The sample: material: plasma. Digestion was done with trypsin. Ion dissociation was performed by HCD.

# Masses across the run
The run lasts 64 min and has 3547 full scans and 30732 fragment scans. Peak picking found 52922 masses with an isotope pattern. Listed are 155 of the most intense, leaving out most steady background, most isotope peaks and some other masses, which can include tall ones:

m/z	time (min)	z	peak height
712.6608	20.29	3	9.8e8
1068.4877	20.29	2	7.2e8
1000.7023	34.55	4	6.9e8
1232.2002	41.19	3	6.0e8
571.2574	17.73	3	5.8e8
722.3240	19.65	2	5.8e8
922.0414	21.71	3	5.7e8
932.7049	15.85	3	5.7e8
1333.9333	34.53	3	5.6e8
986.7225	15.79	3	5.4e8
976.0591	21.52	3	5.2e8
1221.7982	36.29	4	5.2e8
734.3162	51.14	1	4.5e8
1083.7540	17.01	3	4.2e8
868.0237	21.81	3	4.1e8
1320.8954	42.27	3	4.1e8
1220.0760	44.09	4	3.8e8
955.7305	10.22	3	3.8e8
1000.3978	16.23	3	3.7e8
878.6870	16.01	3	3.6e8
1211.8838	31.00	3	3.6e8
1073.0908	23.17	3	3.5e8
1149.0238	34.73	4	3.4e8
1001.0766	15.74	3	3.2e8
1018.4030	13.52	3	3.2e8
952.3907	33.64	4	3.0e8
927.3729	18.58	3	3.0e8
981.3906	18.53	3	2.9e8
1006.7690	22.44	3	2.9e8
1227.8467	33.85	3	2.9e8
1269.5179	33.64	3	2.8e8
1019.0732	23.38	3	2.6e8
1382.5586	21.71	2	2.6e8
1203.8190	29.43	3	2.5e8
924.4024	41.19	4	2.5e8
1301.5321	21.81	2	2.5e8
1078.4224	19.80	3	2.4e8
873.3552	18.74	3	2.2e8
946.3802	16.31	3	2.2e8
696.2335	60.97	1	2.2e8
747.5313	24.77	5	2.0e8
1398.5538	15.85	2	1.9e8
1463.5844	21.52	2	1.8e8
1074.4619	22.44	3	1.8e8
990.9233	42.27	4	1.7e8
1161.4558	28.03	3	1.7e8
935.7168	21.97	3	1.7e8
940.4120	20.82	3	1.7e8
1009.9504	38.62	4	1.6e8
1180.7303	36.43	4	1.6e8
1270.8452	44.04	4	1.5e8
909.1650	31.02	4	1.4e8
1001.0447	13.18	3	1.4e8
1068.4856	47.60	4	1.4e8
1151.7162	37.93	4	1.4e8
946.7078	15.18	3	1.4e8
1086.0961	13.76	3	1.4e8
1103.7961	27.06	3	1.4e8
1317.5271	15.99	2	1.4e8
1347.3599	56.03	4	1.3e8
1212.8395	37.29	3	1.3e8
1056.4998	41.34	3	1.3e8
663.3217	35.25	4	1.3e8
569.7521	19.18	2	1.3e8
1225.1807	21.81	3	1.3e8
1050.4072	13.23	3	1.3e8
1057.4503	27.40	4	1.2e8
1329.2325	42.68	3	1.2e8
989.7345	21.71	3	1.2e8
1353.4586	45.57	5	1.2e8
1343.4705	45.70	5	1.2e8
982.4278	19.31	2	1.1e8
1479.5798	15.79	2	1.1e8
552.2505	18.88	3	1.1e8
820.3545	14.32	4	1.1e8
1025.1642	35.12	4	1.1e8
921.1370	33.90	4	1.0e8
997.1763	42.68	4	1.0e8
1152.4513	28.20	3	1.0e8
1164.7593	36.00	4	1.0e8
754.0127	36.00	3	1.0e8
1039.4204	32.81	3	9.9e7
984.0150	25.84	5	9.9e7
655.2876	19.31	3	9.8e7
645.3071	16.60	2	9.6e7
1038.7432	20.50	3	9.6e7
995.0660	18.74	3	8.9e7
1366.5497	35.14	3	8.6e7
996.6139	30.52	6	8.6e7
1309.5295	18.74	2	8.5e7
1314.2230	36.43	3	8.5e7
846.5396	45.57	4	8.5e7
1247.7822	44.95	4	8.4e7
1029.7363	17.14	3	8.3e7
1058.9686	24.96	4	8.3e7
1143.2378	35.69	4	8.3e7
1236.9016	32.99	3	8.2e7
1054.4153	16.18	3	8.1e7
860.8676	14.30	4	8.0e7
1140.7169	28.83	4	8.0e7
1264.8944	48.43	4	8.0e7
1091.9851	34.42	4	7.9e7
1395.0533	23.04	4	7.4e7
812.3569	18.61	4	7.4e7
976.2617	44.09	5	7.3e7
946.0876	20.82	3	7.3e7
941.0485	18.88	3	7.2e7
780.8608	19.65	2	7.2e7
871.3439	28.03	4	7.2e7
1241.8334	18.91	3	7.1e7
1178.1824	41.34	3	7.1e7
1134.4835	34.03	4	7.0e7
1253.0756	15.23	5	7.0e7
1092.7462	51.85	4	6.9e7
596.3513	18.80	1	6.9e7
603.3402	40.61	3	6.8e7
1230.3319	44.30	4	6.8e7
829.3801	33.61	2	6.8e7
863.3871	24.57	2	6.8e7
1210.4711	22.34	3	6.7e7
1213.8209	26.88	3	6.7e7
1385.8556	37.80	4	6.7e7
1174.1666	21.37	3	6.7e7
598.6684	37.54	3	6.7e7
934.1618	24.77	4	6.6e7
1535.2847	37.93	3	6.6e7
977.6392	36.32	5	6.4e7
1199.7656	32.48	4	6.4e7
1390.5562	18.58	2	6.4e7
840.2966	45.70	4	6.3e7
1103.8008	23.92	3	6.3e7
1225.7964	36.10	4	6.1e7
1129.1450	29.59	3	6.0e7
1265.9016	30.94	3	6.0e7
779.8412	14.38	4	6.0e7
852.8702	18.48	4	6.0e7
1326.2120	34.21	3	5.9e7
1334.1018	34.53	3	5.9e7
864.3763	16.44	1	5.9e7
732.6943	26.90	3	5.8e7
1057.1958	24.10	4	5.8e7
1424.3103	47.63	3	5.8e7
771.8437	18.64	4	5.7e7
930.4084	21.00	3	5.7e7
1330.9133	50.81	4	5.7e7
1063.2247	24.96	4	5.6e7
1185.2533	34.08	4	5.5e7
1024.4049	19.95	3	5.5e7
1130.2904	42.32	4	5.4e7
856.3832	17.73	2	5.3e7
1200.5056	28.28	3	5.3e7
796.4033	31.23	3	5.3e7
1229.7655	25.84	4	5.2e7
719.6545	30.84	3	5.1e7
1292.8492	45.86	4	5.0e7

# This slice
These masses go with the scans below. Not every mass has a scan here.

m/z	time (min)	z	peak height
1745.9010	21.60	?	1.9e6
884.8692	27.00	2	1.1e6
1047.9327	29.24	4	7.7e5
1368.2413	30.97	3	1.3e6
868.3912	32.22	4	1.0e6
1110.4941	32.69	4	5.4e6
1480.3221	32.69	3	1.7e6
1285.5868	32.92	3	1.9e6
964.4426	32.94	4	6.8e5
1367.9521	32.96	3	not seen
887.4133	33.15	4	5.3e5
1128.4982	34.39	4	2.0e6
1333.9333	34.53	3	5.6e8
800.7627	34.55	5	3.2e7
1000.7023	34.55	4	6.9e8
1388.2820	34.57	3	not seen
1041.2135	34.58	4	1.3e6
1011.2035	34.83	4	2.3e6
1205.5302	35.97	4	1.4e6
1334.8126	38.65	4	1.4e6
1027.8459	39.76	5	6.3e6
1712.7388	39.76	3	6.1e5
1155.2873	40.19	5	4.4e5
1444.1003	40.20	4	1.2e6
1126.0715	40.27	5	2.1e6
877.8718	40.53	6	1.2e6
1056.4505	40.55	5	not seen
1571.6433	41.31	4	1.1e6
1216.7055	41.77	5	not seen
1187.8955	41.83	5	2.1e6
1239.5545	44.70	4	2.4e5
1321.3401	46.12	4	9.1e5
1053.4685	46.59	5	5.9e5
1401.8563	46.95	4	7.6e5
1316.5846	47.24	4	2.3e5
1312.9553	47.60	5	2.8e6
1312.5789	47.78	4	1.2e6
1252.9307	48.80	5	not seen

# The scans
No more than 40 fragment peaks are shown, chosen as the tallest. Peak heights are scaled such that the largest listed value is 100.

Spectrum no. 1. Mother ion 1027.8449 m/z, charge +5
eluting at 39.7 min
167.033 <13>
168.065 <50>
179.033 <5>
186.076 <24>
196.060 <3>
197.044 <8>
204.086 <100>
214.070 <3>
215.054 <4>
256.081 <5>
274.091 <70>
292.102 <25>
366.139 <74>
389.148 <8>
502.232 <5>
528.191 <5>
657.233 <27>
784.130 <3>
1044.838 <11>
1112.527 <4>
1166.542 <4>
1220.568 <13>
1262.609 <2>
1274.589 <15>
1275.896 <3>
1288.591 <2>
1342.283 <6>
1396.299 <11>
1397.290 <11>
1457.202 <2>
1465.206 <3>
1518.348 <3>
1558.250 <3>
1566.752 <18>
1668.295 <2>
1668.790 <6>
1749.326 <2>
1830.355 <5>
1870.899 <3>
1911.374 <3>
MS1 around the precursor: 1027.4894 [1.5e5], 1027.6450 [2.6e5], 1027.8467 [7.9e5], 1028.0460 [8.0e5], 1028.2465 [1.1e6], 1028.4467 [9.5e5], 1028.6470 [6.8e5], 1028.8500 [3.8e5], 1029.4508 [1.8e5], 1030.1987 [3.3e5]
Putative peptide: not identified

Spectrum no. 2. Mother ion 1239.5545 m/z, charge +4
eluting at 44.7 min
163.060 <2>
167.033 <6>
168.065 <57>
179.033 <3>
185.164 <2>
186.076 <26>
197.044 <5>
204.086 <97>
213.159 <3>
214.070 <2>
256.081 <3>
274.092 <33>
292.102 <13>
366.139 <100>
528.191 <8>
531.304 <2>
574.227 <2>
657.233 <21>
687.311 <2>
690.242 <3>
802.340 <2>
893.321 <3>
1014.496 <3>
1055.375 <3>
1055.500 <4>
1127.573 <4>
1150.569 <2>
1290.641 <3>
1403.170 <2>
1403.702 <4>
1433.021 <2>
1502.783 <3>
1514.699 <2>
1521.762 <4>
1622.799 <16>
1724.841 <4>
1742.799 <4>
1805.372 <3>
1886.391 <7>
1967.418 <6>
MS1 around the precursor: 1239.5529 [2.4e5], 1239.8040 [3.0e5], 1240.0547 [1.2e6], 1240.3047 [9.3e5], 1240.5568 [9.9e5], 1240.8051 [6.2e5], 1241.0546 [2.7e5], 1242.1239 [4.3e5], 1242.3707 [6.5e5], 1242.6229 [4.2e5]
Putative peptide: IVLDPSGSMNIYLVLDGSDSIGASN(HexNAc4Hex5NeuAc1)FTGAK
Estimated probability: 90%
Identified fragments: 213.159 b2; 1014.496 b10; 1127.573 b11; 1290.641 b12; 1403.702 b13; 1502.783 b14; 185.164 a2; 168.065 ox HexNAc-2H2O; 186.076 ox HexNAc-H2O; 204.086 ox HexNAc; 274.092 ox NeuAc-H2O; 292.102 ox NeuAc; 366.139 ox HexHexNAc; 528.191 ox Hex2HexNAc; 657.233 ox HexHexNAcNeuAc; 1622.799 Y1^2; 1805.372 Y3^2; 1886.391 Y4^2; 1967.418 Y5^2; 574.227 internal PSGSMN

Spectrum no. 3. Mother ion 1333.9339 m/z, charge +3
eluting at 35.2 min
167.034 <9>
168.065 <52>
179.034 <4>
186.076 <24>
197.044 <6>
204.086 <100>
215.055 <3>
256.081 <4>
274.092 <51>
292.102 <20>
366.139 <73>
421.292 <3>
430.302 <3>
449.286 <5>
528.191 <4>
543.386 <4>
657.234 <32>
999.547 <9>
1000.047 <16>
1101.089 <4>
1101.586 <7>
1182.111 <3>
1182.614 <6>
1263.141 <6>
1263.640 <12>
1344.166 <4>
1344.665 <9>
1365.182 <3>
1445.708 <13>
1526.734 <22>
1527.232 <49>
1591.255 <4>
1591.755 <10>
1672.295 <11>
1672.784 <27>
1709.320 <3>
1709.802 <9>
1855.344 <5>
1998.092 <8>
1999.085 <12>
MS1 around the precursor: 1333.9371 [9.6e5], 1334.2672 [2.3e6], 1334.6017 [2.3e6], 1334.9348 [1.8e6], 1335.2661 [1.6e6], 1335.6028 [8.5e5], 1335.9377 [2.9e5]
Putative peptide: VVLHPN(HexNAc4Hex5NeuAc2)YSQVDIGLIK
Estimated probability: 90%
Identified fragments: 430.302 y4; 543.386 y5; 449.286 b4; 421.292 a4; 168.065 ox HexNAc-2H2O; 186.076 ox HexNAc-H2O; 204.086 ox HexNAc; 274.092 ox NeuAc-H2O; 292.102 ox NeuAc; 366.139 ox HexHexNAc; 528.191 ox Hex2HexNAc; 657.234 ox HexHexNAcNeuAc; 999.547 Y1^2; 1101.089 Y2^2; 1182.111 Y3^2; 1263.141 Y4^2; 1344.166 Y5^2; 1998.092 Y1; 1000.047 Y1^2 iso1; 1101.586 Y2^2 iso1; 1182.614 Y3^2 iso1; 1263.640 Y4^2 iso1; 1344.665 Y5^2 iso1; 1999.085 Y1 iso1

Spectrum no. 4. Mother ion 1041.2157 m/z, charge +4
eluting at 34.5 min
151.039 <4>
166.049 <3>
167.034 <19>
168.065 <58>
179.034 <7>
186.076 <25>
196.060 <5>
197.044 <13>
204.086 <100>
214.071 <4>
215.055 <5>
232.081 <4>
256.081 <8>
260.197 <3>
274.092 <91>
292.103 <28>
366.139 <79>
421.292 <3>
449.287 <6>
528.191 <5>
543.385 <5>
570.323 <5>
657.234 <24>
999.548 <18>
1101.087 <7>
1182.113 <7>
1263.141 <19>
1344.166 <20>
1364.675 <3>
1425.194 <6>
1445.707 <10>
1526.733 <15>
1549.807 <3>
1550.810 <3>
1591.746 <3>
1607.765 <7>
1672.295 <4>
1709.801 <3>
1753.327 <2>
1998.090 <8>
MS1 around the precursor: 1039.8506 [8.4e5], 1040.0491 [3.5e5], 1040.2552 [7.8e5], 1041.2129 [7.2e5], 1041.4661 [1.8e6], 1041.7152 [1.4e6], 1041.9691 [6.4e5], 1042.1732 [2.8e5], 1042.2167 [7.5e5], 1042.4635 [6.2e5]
Putative peptide: VVLHPN(HexNAc4Hex6NeuAc2)YSQVDIGLIK
Estimated probability: 90%
Identified fragments: 260.197 y2; 543.385 y5; 449.287 b4; 421.292 a4; 168.065 ox HexNAc-2H2O; 186.076 ox HexNAc-H2O; 204.086 ox HexNAc; 274.092 ox NeuAc-H2O; 292.103 ox NeuAc; 366.139 ox HexHexNAc; 528.191 ox Hex2HexNAc; 657.234 ox HexHexNAcNeuAc; 999.548 Y1^2; 1101.087 Y2^2; 1182.113 Y3^2; 1263.141 Y4^2; 1344.166 Y5^2; 1998.090 Y1

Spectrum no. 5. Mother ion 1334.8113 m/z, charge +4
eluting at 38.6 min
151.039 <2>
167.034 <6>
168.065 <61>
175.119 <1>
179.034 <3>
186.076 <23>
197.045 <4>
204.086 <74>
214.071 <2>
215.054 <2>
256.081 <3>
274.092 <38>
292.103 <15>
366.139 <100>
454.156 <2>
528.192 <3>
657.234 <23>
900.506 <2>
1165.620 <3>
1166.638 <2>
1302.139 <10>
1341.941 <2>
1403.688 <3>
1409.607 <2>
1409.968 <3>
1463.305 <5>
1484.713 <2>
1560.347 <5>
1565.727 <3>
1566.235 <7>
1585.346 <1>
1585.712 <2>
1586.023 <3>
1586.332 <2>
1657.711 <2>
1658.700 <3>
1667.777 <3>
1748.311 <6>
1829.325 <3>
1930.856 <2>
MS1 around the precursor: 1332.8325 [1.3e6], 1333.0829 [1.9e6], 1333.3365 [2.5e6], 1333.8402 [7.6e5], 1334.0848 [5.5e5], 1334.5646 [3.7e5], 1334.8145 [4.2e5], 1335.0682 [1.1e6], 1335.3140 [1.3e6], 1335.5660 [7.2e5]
Putative peptide: unknown

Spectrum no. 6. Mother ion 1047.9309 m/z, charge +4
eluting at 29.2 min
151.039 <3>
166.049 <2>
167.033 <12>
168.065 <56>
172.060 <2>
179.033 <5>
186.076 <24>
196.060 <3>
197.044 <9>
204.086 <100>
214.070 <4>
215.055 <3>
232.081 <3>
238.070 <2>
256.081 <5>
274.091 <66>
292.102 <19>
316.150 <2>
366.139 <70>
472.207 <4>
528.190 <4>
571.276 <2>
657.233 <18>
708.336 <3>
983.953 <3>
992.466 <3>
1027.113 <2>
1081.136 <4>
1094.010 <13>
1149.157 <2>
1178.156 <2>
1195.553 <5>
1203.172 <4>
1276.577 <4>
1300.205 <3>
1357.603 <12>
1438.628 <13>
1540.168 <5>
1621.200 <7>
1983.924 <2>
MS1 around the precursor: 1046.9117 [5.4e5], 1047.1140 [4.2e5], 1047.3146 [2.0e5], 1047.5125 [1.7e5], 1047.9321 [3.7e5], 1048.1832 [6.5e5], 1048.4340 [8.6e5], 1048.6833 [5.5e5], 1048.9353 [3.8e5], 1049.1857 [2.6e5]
Putative peptide: none found

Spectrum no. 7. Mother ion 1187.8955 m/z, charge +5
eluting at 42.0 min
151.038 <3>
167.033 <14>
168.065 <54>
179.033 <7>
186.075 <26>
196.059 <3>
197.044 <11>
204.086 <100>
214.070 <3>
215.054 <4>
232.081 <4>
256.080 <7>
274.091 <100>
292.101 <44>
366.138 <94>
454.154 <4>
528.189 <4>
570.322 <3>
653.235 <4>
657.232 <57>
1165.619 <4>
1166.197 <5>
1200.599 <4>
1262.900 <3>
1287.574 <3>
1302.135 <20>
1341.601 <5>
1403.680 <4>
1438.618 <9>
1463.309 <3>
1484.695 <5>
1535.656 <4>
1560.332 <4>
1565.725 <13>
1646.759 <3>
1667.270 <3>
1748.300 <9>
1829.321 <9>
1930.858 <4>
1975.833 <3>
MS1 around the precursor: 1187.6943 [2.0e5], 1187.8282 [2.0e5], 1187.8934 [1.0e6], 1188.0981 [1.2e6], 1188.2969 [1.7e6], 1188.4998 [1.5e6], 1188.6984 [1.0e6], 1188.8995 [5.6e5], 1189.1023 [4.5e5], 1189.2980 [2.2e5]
Putative peptide: unassigned

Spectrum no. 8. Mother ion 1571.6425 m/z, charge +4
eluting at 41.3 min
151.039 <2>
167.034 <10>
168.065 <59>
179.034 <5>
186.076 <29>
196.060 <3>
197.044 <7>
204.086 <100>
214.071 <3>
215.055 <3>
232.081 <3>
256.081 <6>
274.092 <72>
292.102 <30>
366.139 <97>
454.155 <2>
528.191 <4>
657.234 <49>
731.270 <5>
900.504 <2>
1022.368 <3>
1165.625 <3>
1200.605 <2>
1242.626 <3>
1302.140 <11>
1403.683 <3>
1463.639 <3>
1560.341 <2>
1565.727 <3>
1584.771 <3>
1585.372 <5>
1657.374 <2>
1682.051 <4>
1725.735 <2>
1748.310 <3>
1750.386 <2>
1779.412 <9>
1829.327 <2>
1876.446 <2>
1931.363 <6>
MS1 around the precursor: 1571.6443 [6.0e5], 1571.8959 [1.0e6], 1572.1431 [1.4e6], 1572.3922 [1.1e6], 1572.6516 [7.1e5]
Putative peptide: unknown

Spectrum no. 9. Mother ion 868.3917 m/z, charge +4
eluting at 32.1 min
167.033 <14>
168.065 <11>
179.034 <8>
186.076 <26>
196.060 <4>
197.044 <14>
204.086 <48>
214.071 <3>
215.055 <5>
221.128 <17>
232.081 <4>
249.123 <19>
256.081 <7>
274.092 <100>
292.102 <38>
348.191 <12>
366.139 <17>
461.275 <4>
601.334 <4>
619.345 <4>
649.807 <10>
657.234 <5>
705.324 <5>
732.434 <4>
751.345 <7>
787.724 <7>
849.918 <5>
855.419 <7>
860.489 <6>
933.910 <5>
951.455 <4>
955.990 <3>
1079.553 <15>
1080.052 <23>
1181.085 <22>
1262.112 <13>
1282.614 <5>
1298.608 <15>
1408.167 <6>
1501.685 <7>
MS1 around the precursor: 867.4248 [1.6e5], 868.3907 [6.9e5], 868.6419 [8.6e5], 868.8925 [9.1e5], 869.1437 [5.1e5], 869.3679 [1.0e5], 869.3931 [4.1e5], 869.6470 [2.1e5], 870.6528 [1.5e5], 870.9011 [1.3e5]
Putative peptide: unidentified

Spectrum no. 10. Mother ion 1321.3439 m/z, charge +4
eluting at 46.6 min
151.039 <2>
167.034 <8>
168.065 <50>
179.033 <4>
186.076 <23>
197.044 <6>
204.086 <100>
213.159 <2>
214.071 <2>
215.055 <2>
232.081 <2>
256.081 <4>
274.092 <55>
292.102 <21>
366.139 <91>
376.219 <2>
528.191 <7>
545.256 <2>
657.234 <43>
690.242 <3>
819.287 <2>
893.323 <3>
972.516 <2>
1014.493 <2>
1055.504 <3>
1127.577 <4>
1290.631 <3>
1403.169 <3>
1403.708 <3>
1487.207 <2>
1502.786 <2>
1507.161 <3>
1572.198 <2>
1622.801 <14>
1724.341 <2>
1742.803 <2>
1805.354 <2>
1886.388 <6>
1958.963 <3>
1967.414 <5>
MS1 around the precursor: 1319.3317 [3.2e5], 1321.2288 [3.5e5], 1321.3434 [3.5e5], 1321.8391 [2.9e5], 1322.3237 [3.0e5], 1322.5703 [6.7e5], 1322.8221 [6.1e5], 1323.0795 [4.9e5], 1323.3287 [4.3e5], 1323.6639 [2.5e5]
Putative peptide: IVLDPSGSMNIYLVLDGSDSIGASNFTGAK with an N-glycan of about 2239 Da, composition not settled, taking the precursor as the M+2 isotope peak
Estimated probability: 90%
Identified fragments: 376.219 y4; 213.159 b2; 1014.493 b10; 1127.577 b11; 1290.631 b12; 1403.708 b13; 1502.786 b14; 168.065 ox HexNAc-2H2O; 186.076 ox HexNAc-H2O; 204.086 ox HexNAc; 366.139 ox HexHexNAc; 528.191 ox Hex2HexNAc; 1622.801 Y1^2; 1724.341 Y2^2; 1805.354 Y3^2; 1886.388 Y4^2; 1967.414 Y5^2

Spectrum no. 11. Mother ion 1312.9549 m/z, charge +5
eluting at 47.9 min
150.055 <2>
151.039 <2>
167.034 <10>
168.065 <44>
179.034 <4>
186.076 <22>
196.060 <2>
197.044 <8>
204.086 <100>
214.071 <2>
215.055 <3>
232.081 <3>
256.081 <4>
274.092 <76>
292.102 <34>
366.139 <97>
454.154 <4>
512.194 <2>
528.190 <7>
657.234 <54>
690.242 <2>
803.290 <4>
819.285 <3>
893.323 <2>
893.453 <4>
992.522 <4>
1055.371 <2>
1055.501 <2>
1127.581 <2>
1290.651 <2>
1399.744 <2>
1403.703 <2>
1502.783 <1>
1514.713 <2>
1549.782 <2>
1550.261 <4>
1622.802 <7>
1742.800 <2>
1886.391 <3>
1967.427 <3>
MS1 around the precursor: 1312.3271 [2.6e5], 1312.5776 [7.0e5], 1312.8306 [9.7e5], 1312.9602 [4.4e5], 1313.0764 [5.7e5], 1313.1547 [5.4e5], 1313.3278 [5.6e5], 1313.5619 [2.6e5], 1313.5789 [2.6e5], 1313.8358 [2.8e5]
Putative peptide: no reliable match

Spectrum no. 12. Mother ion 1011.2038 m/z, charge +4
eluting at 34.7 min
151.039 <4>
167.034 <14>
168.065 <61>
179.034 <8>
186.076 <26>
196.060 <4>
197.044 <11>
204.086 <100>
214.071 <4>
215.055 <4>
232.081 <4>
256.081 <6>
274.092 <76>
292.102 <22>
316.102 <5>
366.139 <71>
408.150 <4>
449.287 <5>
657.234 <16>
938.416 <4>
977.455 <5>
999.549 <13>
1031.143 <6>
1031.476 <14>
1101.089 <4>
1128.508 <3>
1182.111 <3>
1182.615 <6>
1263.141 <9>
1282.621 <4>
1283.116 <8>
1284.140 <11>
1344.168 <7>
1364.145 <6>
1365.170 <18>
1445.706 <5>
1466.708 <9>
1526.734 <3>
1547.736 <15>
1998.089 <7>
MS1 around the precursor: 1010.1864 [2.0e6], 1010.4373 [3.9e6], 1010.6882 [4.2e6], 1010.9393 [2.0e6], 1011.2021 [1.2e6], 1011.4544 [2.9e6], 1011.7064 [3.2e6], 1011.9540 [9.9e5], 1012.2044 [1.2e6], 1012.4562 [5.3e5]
Putative peptide: no confident match

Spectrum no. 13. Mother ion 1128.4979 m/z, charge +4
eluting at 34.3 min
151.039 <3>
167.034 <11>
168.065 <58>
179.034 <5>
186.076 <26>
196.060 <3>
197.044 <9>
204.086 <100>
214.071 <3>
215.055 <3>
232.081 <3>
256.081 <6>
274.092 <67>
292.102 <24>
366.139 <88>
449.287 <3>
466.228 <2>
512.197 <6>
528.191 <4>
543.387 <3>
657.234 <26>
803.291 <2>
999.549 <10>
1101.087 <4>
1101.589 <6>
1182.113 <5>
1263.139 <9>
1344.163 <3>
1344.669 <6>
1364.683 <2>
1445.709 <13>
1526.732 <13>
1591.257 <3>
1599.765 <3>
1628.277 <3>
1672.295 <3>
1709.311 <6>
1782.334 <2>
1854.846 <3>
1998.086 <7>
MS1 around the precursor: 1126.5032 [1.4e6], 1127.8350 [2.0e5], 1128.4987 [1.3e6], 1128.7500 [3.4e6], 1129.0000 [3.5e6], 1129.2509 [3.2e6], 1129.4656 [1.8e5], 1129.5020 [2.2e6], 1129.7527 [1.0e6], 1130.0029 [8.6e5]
Putative peptide: none found

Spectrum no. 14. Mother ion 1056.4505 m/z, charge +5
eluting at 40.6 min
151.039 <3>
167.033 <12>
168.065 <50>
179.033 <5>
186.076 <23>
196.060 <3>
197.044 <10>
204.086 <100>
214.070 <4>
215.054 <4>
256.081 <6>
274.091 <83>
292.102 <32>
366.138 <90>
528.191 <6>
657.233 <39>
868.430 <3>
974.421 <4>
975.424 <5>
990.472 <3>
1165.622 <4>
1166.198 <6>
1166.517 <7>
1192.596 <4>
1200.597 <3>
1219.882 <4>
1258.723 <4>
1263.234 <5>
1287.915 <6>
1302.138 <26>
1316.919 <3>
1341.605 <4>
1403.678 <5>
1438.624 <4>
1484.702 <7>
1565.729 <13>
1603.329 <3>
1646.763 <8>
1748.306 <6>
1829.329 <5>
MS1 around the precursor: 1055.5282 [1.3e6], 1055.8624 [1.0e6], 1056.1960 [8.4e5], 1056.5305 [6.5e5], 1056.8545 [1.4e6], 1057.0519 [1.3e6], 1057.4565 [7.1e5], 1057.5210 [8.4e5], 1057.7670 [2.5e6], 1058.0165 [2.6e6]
Putative peptide: no peptide assigned

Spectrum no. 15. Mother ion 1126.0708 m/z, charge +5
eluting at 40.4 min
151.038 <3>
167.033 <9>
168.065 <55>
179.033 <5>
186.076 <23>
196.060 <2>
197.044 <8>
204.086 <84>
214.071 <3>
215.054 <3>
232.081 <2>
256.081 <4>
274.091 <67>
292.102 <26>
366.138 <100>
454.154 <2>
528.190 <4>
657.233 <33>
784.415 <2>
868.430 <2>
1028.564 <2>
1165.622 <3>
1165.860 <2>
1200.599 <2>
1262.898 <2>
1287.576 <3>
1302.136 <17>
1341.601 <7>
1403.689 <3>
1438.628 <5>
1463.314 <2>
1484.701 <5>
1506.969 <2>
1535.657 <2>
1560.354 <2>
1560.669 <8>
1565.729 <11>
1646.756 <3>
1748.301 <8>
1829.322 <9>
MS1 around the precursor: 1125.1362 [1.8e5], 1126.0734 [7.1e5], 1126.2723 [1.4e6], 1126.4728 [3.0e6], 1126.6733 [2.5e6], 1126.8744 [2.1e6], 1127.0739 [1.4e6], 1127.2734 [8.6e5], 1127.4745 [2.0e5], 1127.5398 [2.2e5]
Putative peptide: not identified

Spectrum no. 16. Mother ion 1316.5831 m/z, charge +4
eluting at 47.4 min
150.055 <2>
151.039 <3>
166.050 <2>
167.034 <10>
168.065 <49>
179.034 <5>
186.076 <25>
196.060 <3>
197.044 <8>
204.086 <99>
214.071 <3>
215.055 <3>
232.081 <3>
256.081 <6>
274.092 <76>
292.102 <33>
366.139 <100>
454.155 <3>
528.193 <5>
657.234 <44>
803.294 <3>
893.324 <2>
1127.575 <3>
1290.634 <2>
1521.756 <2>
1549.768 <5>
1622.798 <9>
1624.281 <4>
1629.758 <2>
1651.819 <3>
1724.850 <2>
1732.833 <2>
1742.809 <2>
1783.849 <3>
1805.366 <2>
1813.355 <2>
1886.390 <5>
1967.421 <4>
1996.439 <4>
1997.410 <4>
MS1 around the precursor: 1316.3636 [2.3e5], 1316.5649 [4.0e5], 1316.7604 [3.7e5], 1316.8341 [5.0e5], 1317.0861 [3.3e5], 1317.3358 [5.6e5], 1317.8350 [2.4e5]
Putative peptide: none found

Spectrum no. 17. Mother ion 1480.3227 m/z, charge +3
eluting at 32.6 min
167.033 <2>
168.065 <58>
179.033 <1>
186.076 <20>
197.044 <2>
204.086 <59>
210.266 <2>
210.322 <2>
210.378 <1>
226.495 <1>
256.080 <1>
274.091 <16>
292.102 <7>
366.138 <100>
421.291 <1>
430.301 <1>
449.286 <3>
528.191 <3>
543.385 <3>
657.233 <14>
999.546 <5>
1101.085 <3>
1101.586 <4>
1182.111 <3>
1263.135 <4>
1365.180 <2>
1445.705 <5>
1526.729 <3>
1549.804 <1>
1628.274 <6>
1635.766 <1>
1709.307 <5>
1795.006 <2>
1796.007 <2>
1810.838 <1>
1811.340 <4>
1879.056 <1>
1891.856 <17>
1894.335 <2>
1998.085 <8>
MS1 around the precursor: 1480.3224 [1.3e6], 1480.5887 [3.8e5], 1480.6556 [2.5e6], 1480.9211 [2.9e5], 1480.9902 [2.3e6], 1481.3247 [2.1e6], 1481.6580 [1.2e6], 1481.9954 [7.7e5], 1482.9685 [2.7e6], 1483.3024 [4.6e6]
Putative peptide: VVLHPN(HexNAc6Hex7NeuAc1)YSQVDIGLIK
Estimated probability: 90%
Identified fragments: 430.301 y4; 543.385 y5; 449.286 b4; 421.291 a4; 168.065 ox HexNAc-2H2O; 186.076 ox HexNAc-H2O; 204.086 ox HexNAc; 274.091 ox NeuAc-H2O; 292.102 ox NeuAc; 366.138 ox HexHexNAc; 528.191 ox Hex2HexNAc; 657.233 ox HexHexNAcNeuAc; 999.546 Y1^2; 1101.085 Y2^2; 1182.111 Y3^2; 1263.135 Y4^2; 1795.006 Y0; 1998.085 Y1; 1101.586 Y2^2 iso1; 1796.007 Y0 iso1

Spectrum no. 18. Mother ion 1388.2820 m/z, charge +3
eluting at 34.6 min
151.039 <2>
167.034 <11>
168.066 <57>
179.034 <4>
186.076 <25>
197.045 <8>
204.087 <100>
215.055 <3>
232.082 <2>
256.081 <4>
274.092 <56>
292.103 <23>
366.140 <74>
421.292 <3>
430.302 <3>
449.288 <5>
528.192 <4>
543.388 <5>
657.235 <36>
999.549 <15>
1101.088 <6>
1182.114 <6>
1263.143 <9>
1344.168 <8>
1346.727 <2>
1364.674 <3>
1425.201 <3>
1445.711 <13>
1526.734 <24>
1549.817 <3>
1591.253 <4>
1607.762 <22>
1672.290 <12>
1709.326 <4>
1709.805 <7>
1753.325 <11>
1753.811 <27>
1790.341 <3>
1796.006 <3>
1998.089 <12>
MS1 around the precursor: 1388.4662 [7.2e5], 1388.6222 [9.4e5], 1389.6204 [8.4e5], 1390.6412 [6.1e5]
Putative peptide: VVLHPN(HexNAc4Hex6NeuAc2)YSQVDIGLIK via the M+1 peak
Estimated probability: 90%
Identified fragments: 430.302 y4; 543.388 y5; 1346.727 y12; 449.288 b4; 421.292 a4; 168.066 ox HexNAc-2H2O; 186.076 ox HexNAc-H2O; 204.087 ox HexNAc; 274.092 ox NeuAc-H2O; 292.103 ox NeuAc; 366.140 ox HexHexNAc; 528.192 ox Hex2HexNAc; 657.235 ox HexHexNAcNeuAc; 999.549 Y1^2; 1101.088 Y2^2; 1182.114 Y3^2; 1263.143 Y4^2; 1344.168 Y5^2; 1998.089 Y1

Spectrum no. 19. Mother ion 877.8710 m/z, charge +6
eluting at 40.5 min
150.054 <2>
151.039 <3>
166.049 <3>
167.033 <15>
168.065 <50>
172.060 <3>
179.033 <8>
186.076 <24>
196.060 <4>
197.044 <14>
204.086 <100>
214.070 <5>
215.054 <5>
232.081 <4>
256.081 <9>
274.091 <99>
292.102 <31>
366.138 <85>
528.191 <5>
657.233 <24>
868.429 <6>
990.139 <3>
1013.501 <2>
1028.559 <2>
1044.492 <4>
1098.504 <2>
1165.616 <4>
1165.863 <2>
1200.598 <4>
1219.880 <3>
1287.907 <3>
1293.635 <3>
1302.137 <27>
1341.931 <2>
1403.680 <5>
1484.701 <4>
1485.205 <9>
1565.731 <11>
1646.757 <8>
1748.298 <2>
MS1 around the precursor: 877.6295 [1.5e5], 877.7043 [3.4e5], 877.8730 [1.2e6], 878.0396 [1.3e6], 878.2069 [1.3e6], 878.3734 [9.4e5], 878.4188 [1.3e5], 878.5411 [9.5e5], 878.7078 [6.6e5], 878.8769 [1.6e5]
Putative peptide: unassigned

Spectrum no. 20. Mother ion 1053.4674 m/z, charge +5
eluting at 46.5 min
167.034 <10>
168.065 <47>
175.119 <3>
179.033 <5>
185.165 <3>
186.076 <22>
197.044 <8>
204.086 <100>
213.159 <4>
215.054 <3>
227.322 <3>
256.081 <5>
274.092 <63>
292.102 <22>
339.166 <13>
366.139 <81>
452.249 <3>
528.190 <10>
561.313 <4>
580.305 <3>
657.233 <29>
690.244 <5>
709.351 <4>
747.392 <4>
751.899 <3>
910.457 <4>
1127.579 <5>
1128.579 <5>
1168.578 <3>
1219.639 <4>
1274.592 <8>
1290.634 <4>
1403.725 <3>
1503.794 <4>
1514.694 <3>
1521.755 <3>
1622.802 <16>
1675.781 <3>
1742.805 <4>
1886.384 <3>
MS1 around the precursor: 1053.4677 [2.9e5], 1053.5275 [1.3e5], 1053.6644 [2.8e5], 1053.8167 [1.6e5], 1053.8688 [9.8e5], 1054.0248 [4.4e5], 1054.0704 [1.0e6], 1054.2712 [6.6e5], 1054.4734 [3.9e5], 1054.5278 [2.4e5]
Putative peptide: unassigned

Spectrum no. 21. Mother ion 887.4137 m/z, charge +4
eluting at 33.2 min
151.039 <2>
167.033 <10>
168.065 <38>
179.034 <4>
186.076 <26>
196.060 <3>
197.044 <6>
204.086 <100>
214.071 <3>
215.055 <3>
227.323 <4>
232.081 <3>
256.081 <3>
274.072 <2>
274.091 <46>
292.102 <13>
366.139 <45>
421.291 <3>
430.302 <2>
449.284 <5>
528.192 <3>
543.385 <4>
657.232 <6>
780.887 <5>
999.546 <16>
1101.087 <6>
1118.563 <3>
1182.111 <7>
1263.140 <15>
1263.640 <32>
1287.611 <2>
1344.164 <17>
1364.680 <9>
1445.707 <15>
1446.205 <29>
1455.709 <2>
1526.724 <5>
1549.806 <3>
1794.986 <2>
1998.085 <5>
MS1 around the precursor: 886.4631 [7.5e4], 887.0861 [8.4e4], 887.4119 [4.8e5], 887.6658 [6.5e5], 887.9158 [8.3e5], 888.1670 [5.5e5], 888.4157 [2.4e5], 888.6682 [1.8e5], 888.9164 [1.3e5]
Putative peptide: VVLHPN(HexNAc4Hex4NeuAc1)YSQVDIGLIK
Estimated probability: 90%
Identified fragments: 430.302 y4; 543.385 y5; 449.284 b4; 421.291 a4; 168.065 ox HexNAc-2H2O; 186.076 ox HexNAc-H2O; 204.086 ox HexNAc; 274.091 ox NeuAc-H2O; 292.102 ox NeuAc; 366.139 ox HexHexNAc; 528.192 ox Hex2HexNAc; 657.232 ox HexHexNAcNeuAc; 999.546 Y1^2; 1101.087 Y2^2; 1182.111 Y3^2; 1263.140 Y4^2; 1344.164 Y5^2; 1794.986 Y0; 1998.085 Y1; 1263.640 Y4^2 iso1

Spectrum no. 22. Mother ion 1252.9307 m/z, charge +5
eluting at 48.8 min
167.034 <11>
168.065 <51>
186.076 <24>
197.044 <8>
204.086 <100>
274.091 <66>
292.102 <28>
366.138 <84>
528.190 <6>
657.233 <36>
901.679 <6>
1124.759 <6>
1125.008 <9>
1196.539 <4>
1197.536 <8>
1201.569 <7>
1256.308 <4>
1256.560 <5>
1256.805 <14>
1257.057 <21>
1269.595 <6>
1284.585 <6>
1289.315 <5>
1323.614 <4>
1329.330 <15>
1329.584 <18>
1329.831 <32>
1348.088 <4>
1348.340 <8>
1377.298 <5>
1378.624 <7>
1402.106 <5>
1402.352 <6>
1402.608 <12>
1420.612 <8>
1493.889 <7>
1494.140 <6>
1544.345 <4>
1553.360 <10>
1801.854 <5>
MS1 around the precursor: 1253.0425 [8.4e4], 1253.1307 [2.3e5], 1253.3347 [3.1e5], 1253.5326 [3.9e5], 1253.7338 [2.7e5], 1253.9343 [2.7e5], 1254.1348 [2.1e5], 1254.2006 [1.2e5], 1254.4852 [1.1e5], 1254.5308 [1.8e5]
Putative peptide: none found

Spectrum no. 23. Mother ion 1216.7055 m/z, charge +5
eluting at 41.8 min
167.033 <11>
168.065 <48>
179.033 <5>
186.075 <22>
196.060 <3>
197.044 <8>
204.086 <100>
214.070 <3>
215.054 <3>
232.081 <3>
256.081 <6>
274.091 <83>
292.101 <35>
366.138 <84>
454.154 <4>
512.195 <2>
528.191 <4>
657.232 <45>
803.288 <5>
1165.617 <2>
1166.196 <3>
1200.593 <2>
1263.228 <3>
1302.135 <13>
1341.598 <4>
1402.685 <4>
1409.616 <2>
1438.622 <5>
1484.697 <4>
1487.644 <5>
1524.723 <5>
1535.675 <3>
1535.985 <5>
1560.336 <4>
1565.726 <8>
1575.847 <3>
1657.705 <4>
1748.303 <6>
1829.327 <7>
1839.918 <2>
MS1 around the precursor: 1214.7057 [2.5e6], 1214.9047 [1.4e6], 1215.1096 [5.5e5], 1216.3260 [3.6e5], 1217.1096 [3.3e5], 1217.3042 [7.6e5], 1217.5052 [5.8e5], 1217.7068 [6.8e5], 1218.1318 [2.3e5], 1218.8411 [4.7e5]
Putative peptide: none found

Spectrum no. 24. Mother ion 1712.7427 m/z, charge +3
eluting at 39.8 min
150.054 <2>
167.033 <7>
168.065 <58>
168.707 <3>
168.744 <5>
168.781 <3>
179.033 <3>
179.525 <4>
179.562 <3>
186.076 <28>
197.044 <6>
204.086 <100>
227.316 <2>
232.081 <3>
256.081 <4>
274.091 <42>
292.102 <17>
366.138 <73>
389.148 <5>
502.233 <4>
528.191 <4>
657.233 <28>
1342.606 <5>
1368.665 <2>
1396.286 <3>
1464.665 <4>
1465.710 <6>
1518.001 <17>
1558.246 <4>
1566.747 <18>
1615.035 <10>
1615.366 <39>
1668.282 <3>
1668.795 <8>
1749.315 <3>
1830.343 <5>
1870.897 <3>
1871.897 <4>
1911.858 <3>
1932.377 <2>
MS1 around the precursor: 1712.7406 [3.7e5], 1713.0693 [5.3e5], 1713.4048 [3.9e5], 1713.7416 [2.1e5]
Putative peptide: not identified

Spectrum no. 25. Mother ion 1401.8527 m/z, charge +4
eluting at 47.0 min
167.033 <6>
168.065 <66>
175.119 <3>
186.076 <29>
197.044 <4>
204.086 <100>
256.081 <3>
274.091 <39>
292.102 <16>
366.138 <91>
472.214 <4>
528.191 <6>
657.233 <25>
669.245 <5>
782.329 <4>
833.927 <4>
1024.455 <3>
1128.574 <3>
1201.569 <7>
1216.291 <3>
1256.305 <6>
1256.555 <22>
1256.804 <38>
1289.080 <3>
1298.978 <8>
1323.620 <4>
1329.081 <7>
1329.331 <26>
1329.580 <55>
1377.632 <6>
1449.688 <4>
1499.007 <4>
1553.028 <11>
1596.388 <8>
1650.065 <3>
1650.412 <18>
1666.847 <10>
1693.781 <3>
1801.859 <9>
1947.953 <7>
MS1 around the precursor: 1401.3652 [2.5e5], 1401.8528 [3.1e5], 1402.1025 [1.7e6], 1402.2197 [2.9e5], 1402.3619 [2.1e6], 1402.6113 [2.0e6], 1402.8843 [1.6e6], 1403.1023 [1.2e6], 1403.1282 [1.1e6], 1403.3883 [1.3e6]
Putative peptide: unassigned

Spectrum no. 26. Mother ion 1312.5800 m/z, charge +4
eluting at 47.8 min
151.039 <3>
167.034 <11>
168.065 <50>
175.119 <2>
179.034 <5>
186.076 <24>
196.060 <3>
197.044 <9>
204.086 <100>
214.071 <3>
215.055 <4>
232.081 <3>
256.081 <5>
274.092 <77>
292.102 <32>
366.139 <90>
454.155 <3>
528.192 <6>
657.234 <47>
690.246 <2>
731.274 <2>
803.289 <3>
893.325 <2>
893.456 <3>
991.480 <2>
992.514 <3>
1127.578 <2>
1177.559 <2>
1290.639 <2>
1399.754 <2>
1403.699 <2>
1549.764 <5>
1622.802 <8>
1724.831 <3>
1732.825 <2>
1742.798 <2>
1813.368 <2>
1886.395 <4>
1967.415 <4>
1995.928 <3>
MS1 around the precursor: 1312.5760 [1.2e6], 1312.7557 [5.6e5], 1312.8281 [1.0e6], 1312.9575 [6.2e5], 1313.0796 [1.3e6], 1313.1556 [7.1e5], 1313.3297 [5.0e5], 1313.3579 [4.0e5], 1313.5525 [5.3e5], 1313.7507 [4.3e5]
Putative peptide: unidentified

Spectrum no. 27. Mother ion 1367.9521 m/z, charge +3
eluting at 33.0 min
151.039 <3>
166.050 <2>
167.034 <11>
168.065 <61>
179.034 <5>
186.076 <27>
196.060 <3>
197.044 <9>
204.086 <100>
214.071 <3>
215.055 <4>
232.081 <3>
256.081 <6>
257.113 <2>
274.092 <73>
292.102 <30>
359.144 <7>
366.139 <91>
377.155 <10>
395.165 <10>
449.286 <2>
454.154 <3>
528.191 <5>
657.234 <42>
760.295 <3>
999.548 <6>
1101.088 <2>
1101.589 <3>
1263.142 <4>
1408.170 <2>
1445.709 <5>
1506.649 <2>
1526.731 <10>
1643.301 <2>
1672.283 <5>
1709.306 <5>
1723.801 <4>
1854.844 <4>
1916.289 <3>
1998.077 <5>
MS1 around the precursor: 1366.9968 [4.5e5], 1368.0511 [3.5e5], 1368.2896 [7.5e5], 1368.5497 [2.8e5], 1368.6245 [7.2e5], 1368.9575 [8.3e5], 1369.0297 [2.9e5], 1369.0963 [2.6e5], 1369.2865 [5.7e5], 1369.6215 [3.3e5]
Putative peptide: none found

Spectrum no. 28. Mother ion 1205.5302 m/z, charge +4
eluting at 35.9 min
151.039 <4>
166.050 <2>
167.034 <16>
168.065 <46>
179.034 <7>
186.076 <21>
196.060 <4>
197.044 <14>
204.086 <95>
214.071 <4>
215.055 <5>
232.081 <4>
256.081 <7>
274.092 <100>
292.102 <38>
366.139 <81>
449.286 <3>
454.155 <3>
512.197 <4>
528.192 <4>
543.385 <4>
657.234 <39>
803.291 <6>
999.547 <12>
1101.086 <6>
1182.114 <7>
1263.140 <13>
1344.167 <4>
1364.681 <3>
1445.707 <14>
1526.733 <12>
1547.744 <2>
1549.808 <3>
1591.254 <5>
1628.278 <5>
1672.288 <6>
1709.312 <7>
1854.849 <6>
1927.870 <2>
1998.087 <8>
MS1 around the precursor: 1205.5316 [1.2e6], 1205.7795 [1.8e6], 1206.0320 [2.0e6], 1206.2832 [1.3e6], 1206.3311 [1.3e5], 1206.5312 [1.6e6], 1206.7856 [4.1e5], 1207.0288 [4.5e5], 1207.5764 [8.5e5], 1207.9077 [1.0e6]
Putative peptide: no reliable match

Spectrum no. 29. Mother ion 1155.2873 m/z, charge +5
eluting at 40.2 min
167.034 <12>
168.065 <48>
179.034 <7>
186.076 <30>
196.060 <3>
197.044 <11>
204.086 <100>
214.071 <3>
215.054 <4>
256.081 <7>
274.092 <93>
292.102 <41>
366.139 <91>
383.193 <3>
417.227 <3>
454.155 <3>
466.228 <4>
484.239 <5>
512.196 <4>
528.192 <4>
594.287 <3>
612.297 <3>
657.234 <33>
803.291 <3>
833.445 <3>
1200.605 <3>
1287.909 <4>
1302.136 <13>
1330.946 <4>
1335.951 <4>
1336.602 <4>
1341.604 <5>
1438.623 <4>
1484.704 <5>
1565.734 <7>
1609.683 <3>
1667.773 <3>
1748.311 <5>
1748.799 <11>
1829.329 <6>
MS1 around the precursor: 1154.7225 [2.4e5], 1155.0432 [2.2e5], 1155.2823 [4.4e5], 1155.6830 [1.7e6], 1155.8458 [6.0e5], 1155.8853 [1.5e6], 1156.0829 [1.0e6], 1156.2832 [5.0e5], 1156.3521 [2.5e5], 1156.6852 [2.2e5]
Putative peptide: no confident match

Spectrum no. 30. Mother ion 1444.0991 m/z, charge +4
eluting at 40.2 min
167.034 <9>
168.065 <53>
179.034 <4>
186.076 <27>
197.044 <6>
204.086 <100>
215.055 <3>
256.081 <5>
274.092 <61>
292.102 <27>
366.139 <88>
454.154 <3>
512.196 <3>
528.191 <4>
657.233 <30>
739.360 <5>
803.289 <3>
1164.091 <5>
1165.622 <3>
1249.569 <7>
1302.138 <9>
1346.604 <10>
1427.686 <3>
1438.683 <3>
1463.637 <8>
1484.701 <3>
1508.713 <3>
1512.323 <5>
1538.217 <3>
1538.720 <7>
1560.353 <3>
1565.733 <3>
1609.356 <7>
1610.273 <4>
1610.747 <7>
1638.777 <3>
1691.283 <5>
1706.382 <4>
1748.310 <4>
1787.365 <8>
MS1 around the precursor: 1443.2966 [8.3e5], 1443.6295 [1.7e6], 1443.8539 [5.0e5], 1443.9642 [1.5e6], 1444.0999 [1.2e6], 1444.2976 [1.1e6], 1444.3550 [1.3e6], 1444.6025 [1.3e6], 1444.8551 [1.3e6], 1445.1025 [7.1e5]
Putative peptide: no reliable match

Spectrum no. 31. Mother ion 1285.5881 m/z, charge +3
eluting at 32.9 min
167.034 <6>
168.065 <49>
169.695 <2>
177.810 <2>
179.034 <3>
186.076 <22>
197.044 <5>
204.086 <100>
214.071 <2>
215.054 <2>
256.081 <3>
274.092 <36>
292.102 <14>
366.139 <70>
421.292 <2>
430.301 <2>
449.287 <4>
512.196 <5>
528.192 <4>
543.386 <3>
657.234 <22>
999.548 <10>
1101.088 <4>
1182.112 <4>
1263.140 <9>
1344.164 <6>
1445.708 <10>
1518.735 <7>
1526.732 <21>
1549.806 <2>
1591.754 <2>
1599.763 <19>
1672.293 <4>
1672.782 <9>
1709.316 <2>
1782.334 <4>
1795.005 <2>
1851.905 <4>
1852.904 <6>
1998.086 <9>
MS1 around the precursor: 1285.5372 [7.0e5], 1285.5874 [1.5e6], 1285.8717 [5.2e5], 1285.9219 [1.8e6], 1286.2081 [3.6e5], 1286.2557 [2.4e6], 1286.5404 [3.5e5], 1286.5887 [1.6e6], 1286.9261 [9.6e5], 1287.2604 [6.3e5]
Putative peptide: VVLHPN(HexNAc4Hex5Fuc1NeuAc1)YSQVDIGLIK
Estimated probability: 90%
Identified fragments: 430.301 y4; 543.386 y5; 449.287 b4; 421.292 a4; 168.065 ox HexNAc-2H2O; 186.076 ox HexNAc-H2O; 204.086 ox HexNAc; 274.092 ox NeuAc-H2O; 292.102 ox NeuAc; 366.139 ox HexHexNAc; 512.196 ox HexHexNAcFuc; 528.192 ox Hex2HexNAc; 657.234 ox HexHexNAcNeuAc; 999.548 Y1^2; 1101.088 Y2^2; 1182.112 Y3^2; 1263.140 Y4^2; 1344.164 Y5^2; 1795.005 Y0; 1998.086 Y1

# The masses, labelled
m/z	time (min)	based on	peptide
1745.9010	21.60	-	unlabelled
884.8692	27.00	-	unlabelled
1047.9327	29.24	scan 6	unlabelled
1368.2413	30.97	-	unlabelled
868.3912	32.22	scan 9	unlabelled
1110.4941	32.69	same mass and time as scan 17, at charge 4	VVLHPN(HexNAc6Hex7NeuAc1)YSQVDIGLIK
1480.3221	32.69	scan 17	VVLHPN(HexNAc6Hex7NeuAc1)YSQVDIGLIK
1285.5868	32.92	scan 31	VVLHPN(HexNAc4Hex5Fuc1NeuAc1)YSQVDIGLIK
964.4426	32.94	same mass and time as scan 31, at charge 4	VVLHPN(HexNAc4Hex5Fuc1NeuAc1)YSQVDIGLIK
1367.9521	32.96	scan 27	unlabelled
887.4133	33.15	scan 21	VVLHPN(HexNAc4Hex4NeuAc1)YSQVDIGLIK
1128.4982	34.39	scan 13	unlabelled
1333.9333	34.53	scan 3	VVLHPN(HexNAc4Hex5NeuAc2)YSQVDIGLIK
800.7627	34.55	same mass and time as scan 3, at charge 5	VVLHPN(HexNAc4Hex5NeuAc2)YSQVDIGLIK
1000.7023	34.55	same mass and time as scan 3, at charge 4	VVLHPN(HexNAc4Hex5NeuAc2)YSQVDIGLIK
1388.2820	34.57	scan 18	VVLHPN(HexNAc4Hex6NeuAc2)YSQVDIGLIK via the M+1 peak
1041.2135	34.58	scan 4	VVLHPN(HexNAc4Hex6NeuAc2)YSQVDIGLIK
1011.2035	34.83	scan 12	unlabelled
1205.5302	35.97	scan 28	unlabelled
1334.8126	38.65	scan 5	unlabelled
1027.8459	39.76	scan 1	unlabelled
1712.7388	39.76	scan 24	unlabelled
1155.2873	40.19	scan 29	unlabelled
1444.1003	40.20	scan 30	unlabelled
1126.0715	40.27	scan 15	unlabelled
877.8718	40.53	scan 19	unlabelled
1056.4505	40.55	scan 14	unlabelled
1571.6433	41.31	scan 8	unlabelled
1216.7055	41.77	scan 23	unlabelled
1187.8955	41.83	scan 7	unlabelled
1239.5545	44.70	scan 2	IVLDPSGSMNIYLVLDGSDSIGASN(HexNAc4Hex5NeuAc1)FTGAK
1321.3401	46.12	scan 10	IVLDPSGSMNIYLVLDGSDSIGASNFTGAK plus an N-glycan near 2239 Da; its composition is open, taking the precursor as the M+2 isotope peak
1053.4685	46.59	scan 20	unlabelled
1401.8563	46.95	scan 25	unlabelled
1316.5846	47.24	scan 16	unlabelled
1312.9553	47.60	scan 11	unlabelled
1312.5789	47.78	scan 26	unlabelled
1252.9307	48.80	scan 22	unlabelled